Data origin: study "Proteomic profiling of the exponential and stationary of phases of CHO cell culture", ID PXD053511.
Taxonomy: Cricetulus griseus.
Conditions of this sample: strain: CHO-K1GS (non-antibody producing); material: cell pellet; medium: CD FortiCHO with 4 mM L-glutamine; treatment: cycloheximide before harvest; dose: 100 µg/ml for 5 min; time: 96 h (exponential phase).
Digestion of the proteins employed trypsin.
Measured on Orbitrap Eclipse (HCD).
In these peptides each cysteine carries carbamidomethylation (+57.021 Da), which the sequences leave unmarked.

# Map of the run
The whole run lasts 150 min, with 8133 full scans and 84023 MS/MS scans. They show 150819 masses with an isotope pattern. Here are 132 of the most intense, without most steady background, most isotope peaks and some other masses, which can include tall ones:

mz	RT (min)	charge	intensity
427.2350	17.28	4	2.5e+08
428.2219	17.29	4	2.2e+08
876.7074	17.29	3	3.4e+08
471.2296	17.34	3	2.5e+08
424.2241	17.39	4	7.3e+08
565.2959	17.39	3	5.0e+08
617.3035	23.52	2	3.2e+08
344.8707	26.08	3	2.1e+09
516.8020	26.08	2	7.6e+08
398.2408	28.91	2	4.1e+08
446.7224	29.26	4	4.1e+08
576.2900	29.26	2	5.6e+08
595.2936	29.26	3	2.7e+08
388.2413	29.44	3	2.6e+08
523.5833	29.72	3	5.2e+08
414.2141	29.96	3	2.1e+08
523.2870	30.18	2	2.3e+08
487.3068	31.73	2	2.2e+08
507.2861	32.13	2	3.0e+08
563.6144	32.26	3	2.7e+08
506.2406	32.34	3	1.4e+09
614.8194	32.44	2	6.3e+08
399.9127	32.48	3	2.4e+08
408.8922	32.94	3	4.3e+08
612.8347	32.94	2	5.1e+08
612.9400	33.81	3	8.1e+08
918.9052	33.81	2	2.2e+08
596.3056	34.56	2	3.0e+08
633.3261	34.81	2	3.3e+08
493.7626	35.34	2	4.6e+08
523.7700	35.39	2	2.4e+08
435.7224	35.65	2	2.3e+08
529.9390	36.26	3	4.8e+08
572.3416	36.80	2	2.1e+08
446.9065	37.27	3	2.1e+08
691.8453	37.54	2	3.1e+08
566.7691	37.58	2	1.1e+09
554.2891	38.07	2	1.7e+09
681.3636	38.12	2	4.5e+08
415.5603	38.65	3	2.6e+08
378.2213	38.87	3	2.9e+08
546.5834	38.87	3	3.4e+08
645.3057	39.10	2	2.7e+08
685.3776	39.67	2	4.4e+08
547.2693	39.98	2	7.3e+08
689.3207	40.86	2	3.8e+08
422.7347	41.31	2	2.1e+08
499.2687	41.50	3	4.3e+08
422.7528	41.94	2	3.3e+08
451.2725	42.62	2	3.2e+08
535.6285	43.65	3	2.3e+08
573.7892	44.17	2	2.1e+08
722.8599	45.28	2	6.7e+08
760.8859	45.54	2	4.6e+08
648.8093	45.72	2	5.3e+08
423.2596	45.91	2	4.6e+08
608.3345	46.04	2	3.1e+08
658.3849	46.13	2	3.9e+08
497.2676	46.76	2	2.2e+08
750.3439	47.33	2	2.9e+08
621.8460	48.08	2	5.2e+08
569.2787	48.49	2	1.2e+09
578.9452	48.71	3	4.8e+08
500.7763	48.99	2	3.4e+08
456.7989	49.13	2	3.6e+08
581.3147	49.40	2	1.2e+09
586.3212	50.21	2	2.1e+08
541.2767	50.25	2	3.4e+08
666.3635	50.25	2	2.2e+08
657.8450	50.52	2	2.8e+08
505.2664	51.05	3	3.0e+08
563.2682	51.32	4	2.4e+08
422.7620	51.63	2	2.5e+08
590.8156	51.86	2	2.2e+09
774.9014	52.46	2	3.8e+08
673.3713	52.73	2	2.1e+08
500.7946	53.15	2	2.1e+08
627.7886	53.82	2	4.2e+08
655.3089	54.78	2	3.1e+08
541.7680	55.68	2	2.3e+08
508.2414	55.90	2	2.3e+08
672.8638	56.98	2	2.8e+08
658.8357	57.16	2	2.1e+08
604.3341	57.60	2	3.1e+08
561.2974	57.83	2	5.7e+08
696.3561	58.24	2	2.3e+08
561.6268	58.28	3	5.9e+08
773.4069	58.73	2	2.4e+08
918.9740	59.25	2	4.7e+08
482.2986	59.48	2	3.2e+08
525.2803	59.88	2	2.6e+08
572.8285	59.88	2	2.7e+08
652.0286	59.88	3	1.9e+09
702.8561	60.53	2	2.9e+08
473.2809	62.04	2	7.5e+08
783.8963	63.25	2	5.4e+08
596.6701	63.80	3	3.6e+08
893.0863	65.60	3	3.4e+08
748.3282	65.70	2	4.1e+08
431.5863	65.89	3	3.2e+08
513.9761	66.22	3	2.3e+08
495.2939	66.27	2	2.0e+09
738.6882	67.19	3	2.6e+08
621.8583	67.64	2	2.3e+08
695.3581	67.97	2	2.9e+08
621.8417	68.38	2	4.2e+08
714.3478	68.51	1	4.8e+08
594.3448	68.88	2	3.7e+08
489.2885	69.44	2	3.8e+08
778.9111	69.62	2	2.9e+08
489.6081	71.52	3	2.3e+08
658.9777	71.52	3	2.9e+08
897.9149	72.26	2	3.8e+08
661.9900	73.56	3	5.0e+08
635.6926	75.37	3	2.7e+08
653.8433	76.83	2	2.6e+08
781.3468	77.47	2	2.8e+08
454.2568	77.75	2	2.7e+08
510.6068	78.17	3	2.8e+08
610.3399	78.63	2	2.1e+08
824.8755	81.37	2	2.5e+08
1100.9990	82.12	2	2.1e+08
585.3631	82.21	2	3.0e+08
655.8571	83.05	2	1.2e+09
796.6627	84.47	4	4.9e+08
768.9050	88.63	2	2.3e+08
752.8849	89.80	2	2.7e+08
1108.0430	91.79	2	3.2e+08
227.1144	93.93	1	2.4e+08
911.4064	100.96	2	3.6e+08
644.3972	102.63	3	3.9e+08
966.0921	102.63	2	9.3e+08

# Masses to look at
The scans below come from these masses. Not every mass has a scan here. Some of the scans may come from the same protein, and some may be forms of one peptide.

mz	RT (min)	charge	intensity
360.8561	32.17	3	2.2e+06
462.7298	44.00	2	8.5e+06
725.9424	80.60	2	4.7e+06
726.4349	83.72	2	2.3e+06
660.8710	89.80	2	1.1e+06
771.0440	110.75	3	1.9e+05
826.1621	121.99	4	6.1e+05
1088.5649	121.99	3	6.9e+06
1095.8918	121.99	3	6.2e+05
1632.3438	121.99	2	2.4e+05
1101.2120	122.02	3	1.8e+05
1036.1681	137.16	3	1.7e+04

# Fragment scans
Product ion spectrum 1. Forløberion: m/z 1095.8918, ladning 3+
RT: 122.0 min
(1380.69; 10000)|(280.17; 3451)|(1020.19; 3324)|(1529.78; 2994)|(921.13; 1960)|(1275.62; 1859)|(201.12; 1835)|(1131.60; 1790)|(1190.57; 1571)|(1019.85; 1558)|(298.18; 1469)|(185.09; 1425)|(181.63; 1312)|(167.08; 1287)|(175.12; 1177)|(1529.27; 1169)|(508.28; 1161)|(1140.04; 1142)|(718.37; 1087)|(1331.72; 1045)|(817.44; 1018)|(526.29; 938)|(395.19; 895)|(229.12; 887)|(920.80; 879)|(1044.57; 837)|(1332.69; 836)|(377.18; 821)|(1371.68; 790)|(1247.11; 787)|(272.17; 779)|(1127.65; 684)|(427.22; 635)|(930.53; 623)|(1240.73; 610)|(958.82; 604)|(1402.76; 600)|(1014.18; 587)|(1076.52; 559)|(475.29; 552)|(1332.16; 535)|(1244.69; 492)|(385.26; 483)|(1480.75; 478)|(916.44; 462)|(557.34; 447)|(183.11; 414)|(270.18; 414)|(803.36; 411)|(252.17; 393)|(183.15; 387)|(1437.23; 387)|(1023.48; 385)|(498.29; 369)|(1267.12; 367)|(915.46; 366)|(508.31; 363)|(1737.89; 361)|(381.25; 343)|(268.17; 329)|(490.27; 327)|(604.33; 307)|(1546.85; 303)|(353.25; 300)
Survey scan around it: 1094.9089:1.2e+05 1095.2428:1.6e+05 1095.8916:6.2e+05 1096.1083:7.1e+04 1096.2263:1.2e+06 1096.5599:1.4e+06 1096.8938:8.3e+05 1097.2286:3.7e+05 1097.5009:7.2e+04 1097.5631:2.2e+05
Proposed sequence: EVPSLPLGLTGAFEDTSFASLSNLVNENTLK with a sodium ion in place of a proton (+21.982 Da); the site is not settled
Estimated confidence: fairly confident
From: ATP-dependent RNA helicase (Ddx18, A0A9J7JSD0)
Assignments:
167.08	internal-PS-H2O
185.09	internal-PS
201.12	a2
229.12	b2
268.17	internal-PLG
298.18	a3
377.18	internal-TGAF
381.25	internal-LPLG
395.19	b4-H2O
475.29	y4
498.29	a5
508.28	b5-H2O
508.31	internal-PSLPL
526.29	b5
604.33	y5
718.37	y6
817.44	y7
930.53	y8
1019.85	y29^3
1020.19	y29^3 isotope
1044.57	y9
1131.60	y10
1140.04	y21^2
1190.57	y22^2
1244.69	y11
1247.11	y23^2
1267.12	y24-NH3^2
1275.62	y24^2
1331.72	y12
1332.16	y25^2
1371.68	y26-H2O^2
1380.69	y26^2
1402.76	y13
1437.23	y27^2
1480.75	y28^2
1529.27	y29^2
1529.78	y29^2 isotope

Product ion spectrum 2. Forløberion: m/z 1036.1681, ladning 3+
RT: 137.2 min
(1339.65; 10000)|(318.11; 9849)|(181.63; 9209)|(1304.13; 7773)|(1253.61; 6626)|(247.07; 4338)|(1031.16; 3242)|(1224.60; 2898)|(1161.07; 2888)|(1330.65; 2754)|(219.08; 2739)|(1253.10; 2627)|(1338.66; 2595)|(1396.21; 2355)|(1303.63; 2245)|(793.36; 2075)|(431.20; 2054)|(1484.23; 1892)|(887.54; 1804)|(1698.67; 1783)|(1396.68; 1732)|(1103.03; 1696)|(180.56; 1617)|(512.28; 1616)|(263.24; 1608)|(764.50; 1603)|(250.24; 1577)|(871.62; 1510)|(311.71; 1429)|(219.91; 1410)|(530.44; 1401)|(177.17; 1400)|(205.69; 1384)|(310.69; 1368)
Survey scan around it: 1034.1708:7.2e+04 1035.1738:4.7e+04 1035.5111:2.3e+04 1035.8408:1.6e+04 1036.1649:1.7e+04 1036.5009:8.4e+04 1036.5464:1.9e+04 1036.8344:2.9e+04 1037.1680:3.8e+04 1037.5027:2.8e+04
Proposed sequence: unassigned

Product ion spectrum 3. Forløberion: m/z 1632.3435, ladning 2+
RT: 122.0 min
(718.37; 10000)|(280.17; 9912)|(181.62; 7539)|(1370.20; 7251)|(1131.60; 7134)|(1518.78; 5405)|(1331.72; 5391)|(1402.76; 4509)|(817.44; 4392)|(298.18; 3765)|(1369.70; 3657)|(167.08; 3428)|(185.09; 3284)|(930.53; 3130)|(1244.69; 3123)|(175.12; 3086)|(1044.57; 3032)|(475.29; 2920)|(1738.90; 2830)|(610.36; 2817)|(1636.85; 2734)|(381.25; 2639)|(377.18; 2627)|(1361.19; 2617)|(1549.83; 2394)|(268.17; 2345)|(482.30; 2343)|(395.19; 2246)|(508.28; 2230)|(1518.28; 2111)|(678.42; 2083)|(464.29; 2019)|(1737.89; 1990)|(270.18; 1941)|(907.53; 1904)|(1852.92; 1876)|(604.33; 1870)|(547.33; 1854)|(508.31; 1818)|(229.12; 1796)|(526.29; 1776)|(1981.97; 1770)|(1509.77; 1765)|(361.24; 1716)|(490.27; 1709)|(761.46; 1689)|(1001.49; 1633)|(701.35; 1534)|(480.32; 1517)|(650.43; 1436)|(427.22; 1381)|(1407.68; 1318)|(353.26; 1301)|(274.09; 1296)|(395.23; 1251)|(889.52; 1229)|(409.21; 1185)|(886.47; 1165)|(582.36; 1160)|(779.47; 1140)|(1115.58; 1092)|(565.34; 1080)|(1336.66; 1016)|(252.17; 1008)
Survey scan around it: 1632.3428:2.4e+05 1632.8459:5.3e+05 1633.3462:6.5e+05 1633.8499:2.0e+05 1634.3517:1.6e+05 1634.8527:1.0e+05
Compared with scan 1, the neutral mass is about 21.98 Da lighter. Shared peaks include that scan's y6, y7, y8, y9, y10, y11, y12 and y13. Shifted by that mass, divided by the ion's charge: that scan's y26^2 to 1369.70, y29^2 to 1518.28.
Proposed sequence: EVPSLPLGLTGAFEDTSFASLSNLVNENTLK
Estimated confidence: confident
From: ATP-dependent RNA helicase (Ddx18, A0A9J7JSD0)
Assignments:
167.08	internal-PS-H2O
185.09	internal-PS
229.12	b2
268.17	internal-PLG
298.18	a3
361.24	y3
377.18	internal-TGAF
381.25	internal-LPLG
395.19	b4-H2O
395.23	internal-PSLP
475.29	y4
482.30	internal-PLGLT
508.28	b5-H2O
508.31	internal-PSLPL
526.29	b5
565.34	internal-PSLPLG
604.33	y5
701.35	y6-NH3
718.37	y6
817.44	y7
930.53	y8
1044.57	y9
1131.60	y10
1244.69	y11
1331.72	y12
1361.19	y26-NH3^2
1369.70	y26^2
1370.20	y26^2 isotope
1402.76	y13
1509.77	y29-NH3^2
1518.28	y29^2
1518.78	y29^2 isotope
1549.83	y14
1636.85	y15
1852.92	y17
1981.97	y18

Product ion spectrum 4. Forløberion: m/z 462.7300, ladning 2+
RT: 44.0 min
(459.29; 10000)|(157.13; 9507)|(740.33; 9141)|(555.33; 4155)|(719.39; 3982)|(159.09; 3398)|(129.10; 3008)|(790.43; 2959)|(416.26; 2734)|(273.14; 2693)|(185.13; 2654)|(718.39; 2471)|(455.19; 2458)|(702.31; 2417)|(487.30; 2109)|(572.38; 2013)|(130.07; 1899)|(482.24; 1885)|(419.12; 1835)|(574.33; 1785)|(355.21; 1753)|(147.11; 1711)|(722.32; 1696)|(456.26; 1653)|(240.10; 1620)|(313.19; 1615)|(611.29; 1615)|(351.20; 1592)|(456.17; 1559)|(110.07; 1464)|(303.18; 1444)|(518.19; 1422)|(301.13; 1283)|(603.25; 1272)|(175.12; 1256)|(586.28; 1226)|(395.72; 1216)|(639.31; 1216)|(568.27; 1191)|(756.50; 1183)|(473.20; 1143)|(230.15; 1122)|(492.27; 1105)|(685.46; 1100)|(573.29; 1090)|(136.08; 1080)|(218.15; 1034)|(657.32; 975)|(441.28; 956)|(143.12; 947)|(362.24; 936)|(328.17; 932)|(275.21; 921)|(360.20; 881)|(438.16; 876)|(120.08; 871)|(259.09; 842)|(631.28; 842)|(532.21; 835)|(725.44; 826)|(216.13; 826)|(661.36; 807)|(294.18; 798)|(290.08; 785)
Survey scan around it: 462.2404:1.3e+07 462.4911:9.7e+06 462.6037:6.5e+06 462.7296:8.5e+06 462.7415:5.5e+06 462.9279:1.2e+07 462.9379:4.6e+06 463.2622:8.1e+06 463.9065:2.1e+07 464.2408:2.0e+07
Proposed sequence: AIEEMGFK
Estimated confidence: confident
From: ATP-dependent RNA helicase (Ddx18, A0A9J7JSD0)
Assignments:
120.08	Imm-F
129.10	y1-H2O
147.11	y1
157.13	a2
185.13	b2
294.18	y2
351.20	y3
482.24	y4
611.29	y5
631.28	b6
722.32	y6-H2O
740.33	y6
Further peaks fit a co-eluting peptide: KPMVVLGSSALQR (3+), giving y1 175.12, y2 303.18, y3 416.26, b4 456.26, y4 487.30, b5 555.33, y5 574.33, y6 661.36, y7 718.39, b7 725.44

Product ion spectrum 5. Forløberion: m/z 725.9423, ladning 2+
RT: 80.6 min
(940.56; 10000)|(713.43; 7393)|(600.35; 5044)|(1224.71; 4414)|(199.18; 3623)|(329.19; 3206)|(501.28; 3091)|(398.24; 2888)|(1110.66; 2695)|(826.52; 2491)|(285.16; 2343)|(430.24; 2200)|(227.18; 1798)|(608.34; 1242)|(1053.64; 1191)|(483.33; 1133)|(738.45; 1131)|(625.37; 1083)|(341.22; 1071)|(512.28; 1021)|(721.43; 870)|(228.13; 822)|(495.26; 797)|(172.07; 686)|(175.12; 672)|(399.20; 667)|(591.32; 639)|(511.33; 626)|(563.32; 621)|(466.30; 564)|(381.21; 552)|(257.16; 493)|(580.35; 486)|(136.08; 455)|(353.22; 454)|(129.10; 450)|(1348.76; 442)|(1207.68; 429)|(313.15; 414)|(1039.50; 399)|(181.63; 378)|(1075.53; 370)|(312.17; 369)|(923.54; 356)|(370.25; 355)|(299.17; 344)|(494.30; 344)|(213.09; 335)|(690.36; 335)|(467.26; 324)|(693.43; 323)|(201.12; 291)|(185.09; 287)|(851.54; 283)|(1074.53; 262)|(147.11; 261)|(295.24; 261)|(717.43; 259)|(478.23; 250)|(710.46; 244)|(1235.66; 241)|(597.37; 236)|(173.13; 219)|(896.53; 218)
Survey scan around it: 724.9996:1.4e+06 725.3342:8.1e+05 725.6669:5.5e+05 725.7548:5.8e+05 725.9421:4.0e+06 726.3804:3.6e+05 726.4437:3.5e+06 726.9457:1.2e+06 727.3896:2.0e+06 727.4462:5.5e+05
Proposed sequence: LINGINIIVATPGR
Estimated confidence: confident
From: ATP-dependent RNA helicase (Ddx18, A0A9J7JSD0)
Assignments:
172.07	internal-NG
175.12	y1
199.18	a2
227.18	b2
228.13	internal-IN
285.16	internal-ING
312.17	y3-NH3
329.19	y3
341.22	b3
370.25	a4
381.21	b4-NH3
398.24	b4
399.20	internal-NGIN
430.24	y4
483.33	a5
494.30	b5-NH3
501.28	y5
511.33	b5
597.37	a6
600.35	y6
608.34	b6-NH3
625.37	b6
710.46	a7
713.43	y7
717.43	parent-NH3^2
721.43	b7-NH3
738.45	b7
826.52	y8
851.54	b8
923.54	y9-NH3
940.56	y9
1053.64	y10
1110.66	y11
1207.68	y12-NH3
1224.71	y12

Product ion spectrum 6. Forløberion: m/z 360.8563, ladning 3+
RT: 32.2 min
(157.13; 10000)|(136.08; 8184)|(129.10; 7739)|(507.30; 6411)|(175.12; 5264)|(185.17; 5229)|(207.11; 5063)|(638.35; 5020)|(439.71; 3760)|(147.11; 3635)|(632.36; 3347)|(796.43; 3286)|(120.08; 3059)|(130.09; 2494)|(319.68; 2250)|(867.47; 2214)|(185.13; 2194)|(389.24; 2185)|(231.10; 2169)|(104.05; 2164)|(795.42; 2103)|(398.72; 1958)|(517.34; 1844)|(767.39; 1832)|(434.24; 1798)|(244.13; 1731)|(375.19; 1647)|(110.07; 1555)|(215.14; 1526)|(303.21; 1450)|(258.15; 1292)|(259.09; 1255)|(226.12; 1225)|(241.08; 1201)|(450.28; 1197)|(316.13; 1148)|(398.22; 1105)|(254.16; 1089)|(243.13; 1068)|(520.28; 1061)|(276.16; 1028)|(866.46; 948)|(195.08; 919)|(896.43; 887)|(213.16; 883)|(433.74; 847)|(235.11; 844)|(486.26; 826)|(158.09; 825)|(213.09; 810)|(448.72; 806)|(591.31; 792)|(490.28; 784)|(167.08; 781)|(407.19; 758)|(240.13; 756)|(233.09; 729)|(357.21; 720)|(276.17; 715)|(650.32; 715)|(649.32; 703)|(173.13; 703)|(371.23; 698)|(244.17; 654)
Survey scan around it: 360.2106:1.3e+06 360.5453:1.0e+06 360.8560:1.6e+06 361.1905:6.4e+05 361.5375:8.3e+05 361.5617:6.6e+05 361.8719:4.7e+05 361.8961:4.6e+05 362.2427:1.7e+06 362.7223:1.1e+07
Against scan 4, this peptide measures about 156.10 Da heavier. Shared peaks include that scan's b2. Moved by the same mass: that scan's y1 to 303.21 (y2 here), y2 to 450.28 (y3 here), y3 to 507.30 (y4 here), y4 to 638.35 (y5 here), y5 to 767.39 (y6 here).
Proposed sequence: AIEEMGFKR
Estimated confidence: confident
From: ATP-dependent RNA helicase (Ddx18, A0A9J7JSD0)
Assignments:
104.05	Imm-M
120.08	Imm-F
157.13	a2
158.09	y1-NH3
175.12	y1
185.13	b2
254.16	y4^2
303.21	y2
319.68	y5^2
375.19	y6-H2O^2
439.71	y7-H2O^2
448.72	y7^2
450.28	y3
490.28	y4-NH3
507.30	y4
638.35	y5
767.39	y6
896.43	y7
Further peaks fit a co-eluting peptide: VLAYDKLEK (3+), giving y1 147.11, b2 213.16, y2 276.16, y3 389.24, y4 517.34, y5 632.36, y6 795.42, y7 866.46

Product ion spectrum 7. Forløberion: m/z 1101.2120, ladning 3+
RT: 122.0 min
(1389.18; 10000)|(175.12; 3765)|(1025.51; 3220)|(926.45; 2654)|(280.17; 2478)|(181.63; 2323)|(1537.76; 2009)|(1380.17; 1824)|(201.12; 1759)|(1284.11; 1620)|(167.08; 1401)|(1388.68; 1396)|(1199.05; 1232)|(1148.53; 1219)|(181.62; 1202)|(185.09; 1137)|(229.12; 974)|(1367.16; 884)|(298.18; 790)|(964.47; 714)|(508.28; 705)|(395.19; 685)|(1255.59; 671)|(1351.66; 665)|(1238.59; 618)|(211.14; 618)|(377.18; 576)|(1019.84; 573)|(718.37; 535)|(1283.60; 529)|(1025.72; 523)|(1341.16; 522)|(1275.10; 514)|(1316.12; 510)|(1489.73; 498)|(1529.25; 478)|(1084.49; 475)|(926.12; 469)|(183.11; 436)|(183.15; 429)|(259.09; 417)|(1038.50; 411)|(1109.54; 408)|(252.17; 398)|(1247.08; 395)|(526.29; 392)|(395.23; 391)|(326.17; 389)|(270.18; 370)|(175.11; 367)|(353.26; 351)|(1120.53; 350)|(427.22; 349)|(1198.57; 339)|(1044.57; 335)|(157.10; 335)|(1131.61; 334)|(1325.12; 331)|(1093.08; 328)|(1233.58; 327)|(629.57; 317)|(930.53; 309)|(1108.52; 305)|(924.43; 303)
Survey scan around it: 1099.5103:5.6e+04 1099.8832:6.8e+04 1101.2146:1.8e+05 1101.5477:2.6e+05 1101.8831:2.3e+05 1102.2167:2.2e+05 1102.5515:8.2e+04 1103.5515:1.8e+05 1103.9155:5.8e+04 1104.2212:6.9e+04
Proposed sequence: EVPSLPLGLTGAFEDTSFASLSNLVNENTLK with a calcium ion in place of two protons (+37.947 Da); the site is not settled
Estimated confidence: tentative
From: ATP-dependent RNA helicase (Ddx18, A0A9J7JSD0), if the peptide is right
Assignments:
201.12	a2
229.12	b2
298.18	a3
326.17	b3
395.19	b4-H2O
508.28	b5-H2O
526.29	b5
718.37	y6
930.53	y8
1044.57	y9
1131.61	y10
1198.57	y22^2
1275.10	y24-NH3^2
1283.60	y24^2
1380.17	y26-NH3^2
1388.68	y26^2

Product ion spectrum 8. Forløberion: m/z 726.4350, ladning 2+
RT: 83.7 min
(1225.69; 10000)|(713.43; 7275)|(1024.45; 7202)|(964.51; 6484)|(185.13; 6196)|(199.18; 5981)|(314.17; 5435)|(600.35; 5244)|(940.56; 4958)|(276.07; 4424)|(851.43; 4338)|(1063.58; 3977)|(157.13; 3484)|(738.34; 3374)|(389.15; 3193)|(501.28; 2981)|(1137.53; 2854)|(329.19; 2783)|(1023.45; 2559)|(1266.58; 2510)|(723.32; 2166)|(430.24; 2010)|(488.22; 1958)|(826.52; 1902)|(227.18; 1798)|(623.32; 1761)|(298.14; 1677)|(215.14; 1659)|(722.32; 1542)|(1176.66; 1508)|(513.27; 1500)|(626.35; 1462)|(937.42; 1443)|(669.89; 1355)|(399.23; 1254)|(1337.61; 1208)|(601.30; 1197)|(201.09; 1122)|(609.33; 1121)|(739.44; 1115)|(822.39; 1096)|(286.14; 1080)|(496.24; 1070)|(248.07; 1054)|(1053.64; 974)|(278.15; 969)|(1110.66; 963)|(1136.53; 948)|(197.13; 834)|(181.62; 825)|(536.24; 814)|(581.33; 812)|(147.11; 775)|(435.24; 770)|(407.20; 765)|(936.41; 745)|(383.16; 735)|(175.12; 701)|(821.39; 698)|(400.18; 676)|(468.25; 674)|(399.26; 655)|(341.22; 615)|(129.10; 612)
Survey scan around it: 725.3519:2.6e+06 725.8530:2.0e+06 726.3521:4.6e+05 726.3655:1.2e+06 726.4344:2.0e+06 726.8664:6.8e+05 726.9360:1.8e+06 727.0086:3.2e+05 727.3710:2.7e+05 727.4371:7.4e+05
Relative to scan 5, this peptide measures about 0.99 Da heavier. Recurring here: scan 5's y4, y5, y6, y7, y8, y9, y10 and y11. Moved by the same mass: that scan's b4 to 399.23, b6 to 626.35, b7 to 739.44, y12 to 1225.69.
Proposed sequence: LIN(+0.98)GINIIVATPGR
Estimated confidence: confident
From: ATP-dependent RNA helicase (Ddx18, A0A9J7JSD0)
Assignments:
175.12	y1
199.18	a2
227.18	b2
286.14	internal-IN(+0.98)G
329.19	y3
341.22	internal-INI
399.23	b4
400.18	internal-N(+0.98)GIN
430.24	y4
501.28	y5
600.35	y6
609.33	b6-NH3
626.35	b6
669.89	y13^2
713.43	y7
739.44	b7
826.52	y8
940.56	y9
1053.64	y10
1110.66	y11
1225.69	y12

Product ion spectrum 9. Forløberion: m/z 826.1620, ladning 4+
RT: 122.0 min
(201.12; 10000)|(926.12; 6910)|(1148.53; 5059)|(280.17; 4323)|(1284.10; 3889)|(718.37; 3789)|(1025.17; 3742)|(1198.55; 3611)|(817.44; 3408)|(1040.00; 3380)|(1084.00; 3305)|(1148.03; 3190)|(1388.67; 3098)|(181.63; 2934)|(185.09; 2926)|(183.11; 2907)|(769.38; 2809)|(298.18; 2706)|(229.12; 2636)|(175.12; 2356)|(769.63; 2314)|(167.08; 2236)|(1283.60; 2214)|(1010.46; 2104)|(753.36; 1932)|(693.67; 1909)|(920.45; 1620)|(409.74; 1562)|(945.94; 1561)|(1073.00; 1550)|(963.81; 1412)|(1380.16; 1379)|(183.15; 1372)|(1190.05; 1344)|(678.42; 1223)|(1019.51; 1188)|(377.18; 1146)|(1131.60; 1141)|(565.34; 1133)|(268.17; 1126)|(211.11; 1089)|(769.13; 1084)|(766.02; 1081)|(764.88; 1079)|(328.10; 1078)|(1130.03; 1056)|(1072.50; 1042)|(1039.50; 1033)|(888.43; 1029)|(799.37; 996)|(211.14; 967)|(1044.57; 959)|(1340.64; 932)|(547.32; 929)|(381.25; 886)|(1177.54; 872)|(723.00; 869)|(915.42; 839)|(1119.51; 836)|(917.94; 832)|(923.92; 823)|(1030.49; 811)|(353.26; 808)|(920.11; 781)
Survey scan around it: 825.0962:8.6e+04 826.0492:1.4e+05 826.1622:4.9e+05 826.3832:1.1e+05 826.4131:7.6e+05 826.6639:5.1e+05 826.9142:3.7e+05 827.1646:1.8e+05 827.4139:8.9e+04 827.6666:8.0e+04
Proposed sequence: EVPSLPLGLTGAFEDTSFASLSNLVNENTLK and a calcium ion in place of two protons (+37.947 Da), position not fixed by the fragments
Estimated confidence: tentative
From: ATP-dependent RNA helicase (Ddx18, A0A9J7JSD0), if the peptide is right
Assignments:
201.12	a2
211.11	b2-H2O
229.12	b2
268.17	internal-PLG
298.18	a3
377.18	internal-TGAF
381.25	internal-LPLG
565.34	internal-PSLPLG
718.37	y6
769.13	y29^4
769.38	y29^4 isotope
769.63	y29^4 2nd isotope
817.44	y7
945.94	y17^2
1010.46	y18^2
1044.57	y9
1084.00	y19^2
1119.51	y20^2
1131.60	y10
1148.03	y21^2
1148.53	y21^2 isotope
1190.05	y22-NH3^2
1198.55	y22^2
1283.60	y24^2
1284.10	y24^2 isotope
1380.16	y26-NH3^2
1388.67	y26^2

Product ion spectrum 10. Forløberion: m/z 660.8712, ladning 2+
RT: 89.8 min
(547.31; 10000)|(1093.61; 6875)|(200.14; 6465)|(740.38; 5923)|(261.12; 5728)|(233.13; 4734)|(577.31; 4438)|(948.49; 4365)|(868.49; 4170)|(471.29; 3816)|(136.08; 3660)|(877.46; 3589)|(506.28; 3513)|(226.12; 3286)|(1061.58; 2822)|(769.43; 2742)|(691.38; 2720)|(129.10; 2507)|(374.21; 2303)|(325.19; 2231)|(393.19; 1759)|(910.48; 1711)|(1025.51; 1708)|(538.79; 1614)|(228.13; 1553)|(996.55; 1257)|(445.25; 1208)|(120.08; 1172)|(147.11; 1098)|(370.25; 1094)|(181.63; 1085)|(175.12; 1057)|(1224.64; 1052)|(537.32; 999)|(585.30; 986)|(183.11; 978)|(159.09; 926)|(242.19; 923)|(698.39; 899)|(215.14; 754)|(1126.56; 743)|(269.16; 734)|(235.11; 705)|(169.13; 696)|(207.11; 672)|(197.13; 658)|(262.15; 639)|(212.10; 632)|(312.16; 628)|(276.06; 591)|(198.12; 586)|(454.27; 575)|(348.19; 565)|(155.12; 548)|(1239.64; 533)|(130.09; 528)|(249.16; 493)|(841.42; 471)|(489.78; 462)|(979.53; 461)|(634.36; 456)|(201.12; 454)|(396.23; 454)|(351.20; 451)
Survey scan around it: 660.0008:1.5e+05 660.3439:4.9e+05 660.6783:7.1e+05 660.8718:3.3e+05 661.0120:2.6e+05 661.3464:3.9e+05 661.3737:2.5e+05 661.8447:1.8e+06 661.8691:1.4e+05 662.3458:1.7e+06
Proposed sequence: NLPQVALSFGFK
Estimated confidence: confident
From: ATP-dependent RNA helicase (Ddx18, A0A9J7JSD0)
Assignments:
120.08	Imm-F
129.10	y1-H2O
130.09	y1-NH3
147.11	y1
200.14	a2
228.13	b2
325.19	b3
348.19	internal-LSF
351.20	y3
396.23	internal-PQVA
489.78	y9-H2O^2
538.79	y10-NH3^2
547.31	y10^2
585.30	y5
698.39	y6
769.43	y7
868.49	y8
979.53	y9-NH3
996.55	y9
1093.61	y10

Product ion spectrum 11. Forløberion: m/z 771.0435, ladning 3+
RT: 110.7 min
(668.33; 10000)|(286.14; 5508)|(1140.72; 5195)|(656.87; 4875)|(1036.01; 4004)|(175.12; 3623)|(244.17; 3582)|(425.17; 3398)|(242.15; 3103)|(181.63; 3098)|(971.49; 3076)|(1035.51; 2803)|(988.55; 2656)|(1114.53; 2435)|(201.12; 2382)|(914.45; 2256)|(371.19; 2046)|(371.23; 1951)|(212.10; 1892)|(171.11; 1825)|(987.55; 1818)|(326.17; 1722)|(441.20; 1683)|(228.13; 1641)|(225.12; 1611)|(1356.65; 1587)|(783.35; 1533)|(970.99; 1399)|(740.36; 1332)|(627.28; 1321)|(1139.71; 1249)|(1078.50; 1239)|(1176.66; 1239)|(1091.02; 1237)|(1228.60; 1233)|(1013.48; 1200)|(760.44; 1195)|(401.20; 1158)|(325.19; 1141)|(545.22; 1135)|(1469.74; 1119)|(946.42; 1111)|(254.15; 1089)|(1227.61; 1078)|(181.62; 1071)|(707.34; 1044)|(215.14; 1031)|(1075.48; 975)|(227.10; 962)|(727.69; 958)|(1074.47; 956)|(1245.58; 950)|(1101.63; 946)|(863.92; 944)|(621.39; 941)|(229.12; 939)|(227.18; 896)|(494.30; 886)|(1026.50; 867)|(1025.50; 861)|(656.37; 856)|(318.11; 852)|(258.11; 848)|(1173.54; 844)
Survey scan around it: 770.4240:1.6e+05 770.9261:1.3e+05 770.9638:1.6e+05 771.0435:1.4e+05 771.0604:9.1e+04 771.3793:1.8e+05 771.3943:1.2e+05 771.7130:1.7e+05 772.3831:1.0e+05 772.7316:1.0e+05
Proposed sequence: GLDIPEVDWIVQYDPPDDPK
Estimated confidence: fairly confident
From: ATP-dependent RNA helicase (Ddx18, A0A9J7JSD0)
Assignments:
171.11	b2
244.17	y2
286.14	b3
326.17	internal-DIP
425.17	internal-DPPD
441.20	internal-PEVD
627.28	internal-PEVDW
668.33	y6
740.36	internal-PEVDWI
783.35	y7
946.42	y8
1025.50	b9
1026.50	b9 isotope
1074.47	y9
1075.48	y9 isotope
1173.54	y10
Further peaks fit a co-eluting peptide: IQEITEQLEITTSEYEKEK (3+), giving b2 242.15, b3 371.19, y8 1013.48, y9 1114.53, y10 1227.61, y11 1356.65, y12 1469.74

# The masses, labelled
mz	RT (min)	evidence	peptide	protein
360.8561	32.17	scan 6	AIEEMGFKR	Ddx18
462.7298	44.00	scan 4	AIEEMGFK	Ddx18
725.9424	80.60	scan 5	LINGINIIVATPGR	Ddx18
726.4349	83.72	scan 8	LIN(+0.98)GINIIVATPGR	Ddx18
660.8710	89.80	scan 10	NLPQVALSFGFK	Ddx18
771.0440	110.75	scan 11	GLDIPEVDWIVQYDPPDDPK	Ddx18
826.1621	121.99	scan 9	EVPSLPLGLTGAFEDTSFASLSNLVNENTLK with a calcium ion in place of two protons (+37.947 Da) (unlocalised) (only a guess)	Ddx18, if the peptide is right
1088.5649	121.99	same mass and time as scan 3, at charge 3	EVPSLPLGLTGAFEDTSFASLSNLVNENTLK	Ddx18
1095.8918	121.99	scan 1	EVPSLPLGLTGAFEDTSFASLSNLVNENTLK, carrying a sodium ion in place of a proton (+21.982 Da) at an undetermined site	Ddx18
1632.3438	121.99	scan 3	EVPSLPLGLTGAFEDTSFASLSNLVNENTLK	Ddx18
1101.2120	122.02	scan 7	EVPSLPLGLTGAFEDTSFASLSNLVNENTLK plus a calcium ion in place of two protons (+37.947 Da), site not determined (only a guess)	Ddx18, if the peptide is right
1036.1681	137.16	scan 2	unassigned	-

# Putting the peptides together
- Scans 1, 3, 4, 5, 6, 8, 10 and 11: 6 peptides of ATP-dependent RNA helicase (Ddx18, A0A9J7JSD0). These scans cover residues 149-188, 285-298, 475-494 and 592-603 of its 657 residues. Scans 7 and 9 may belong here too.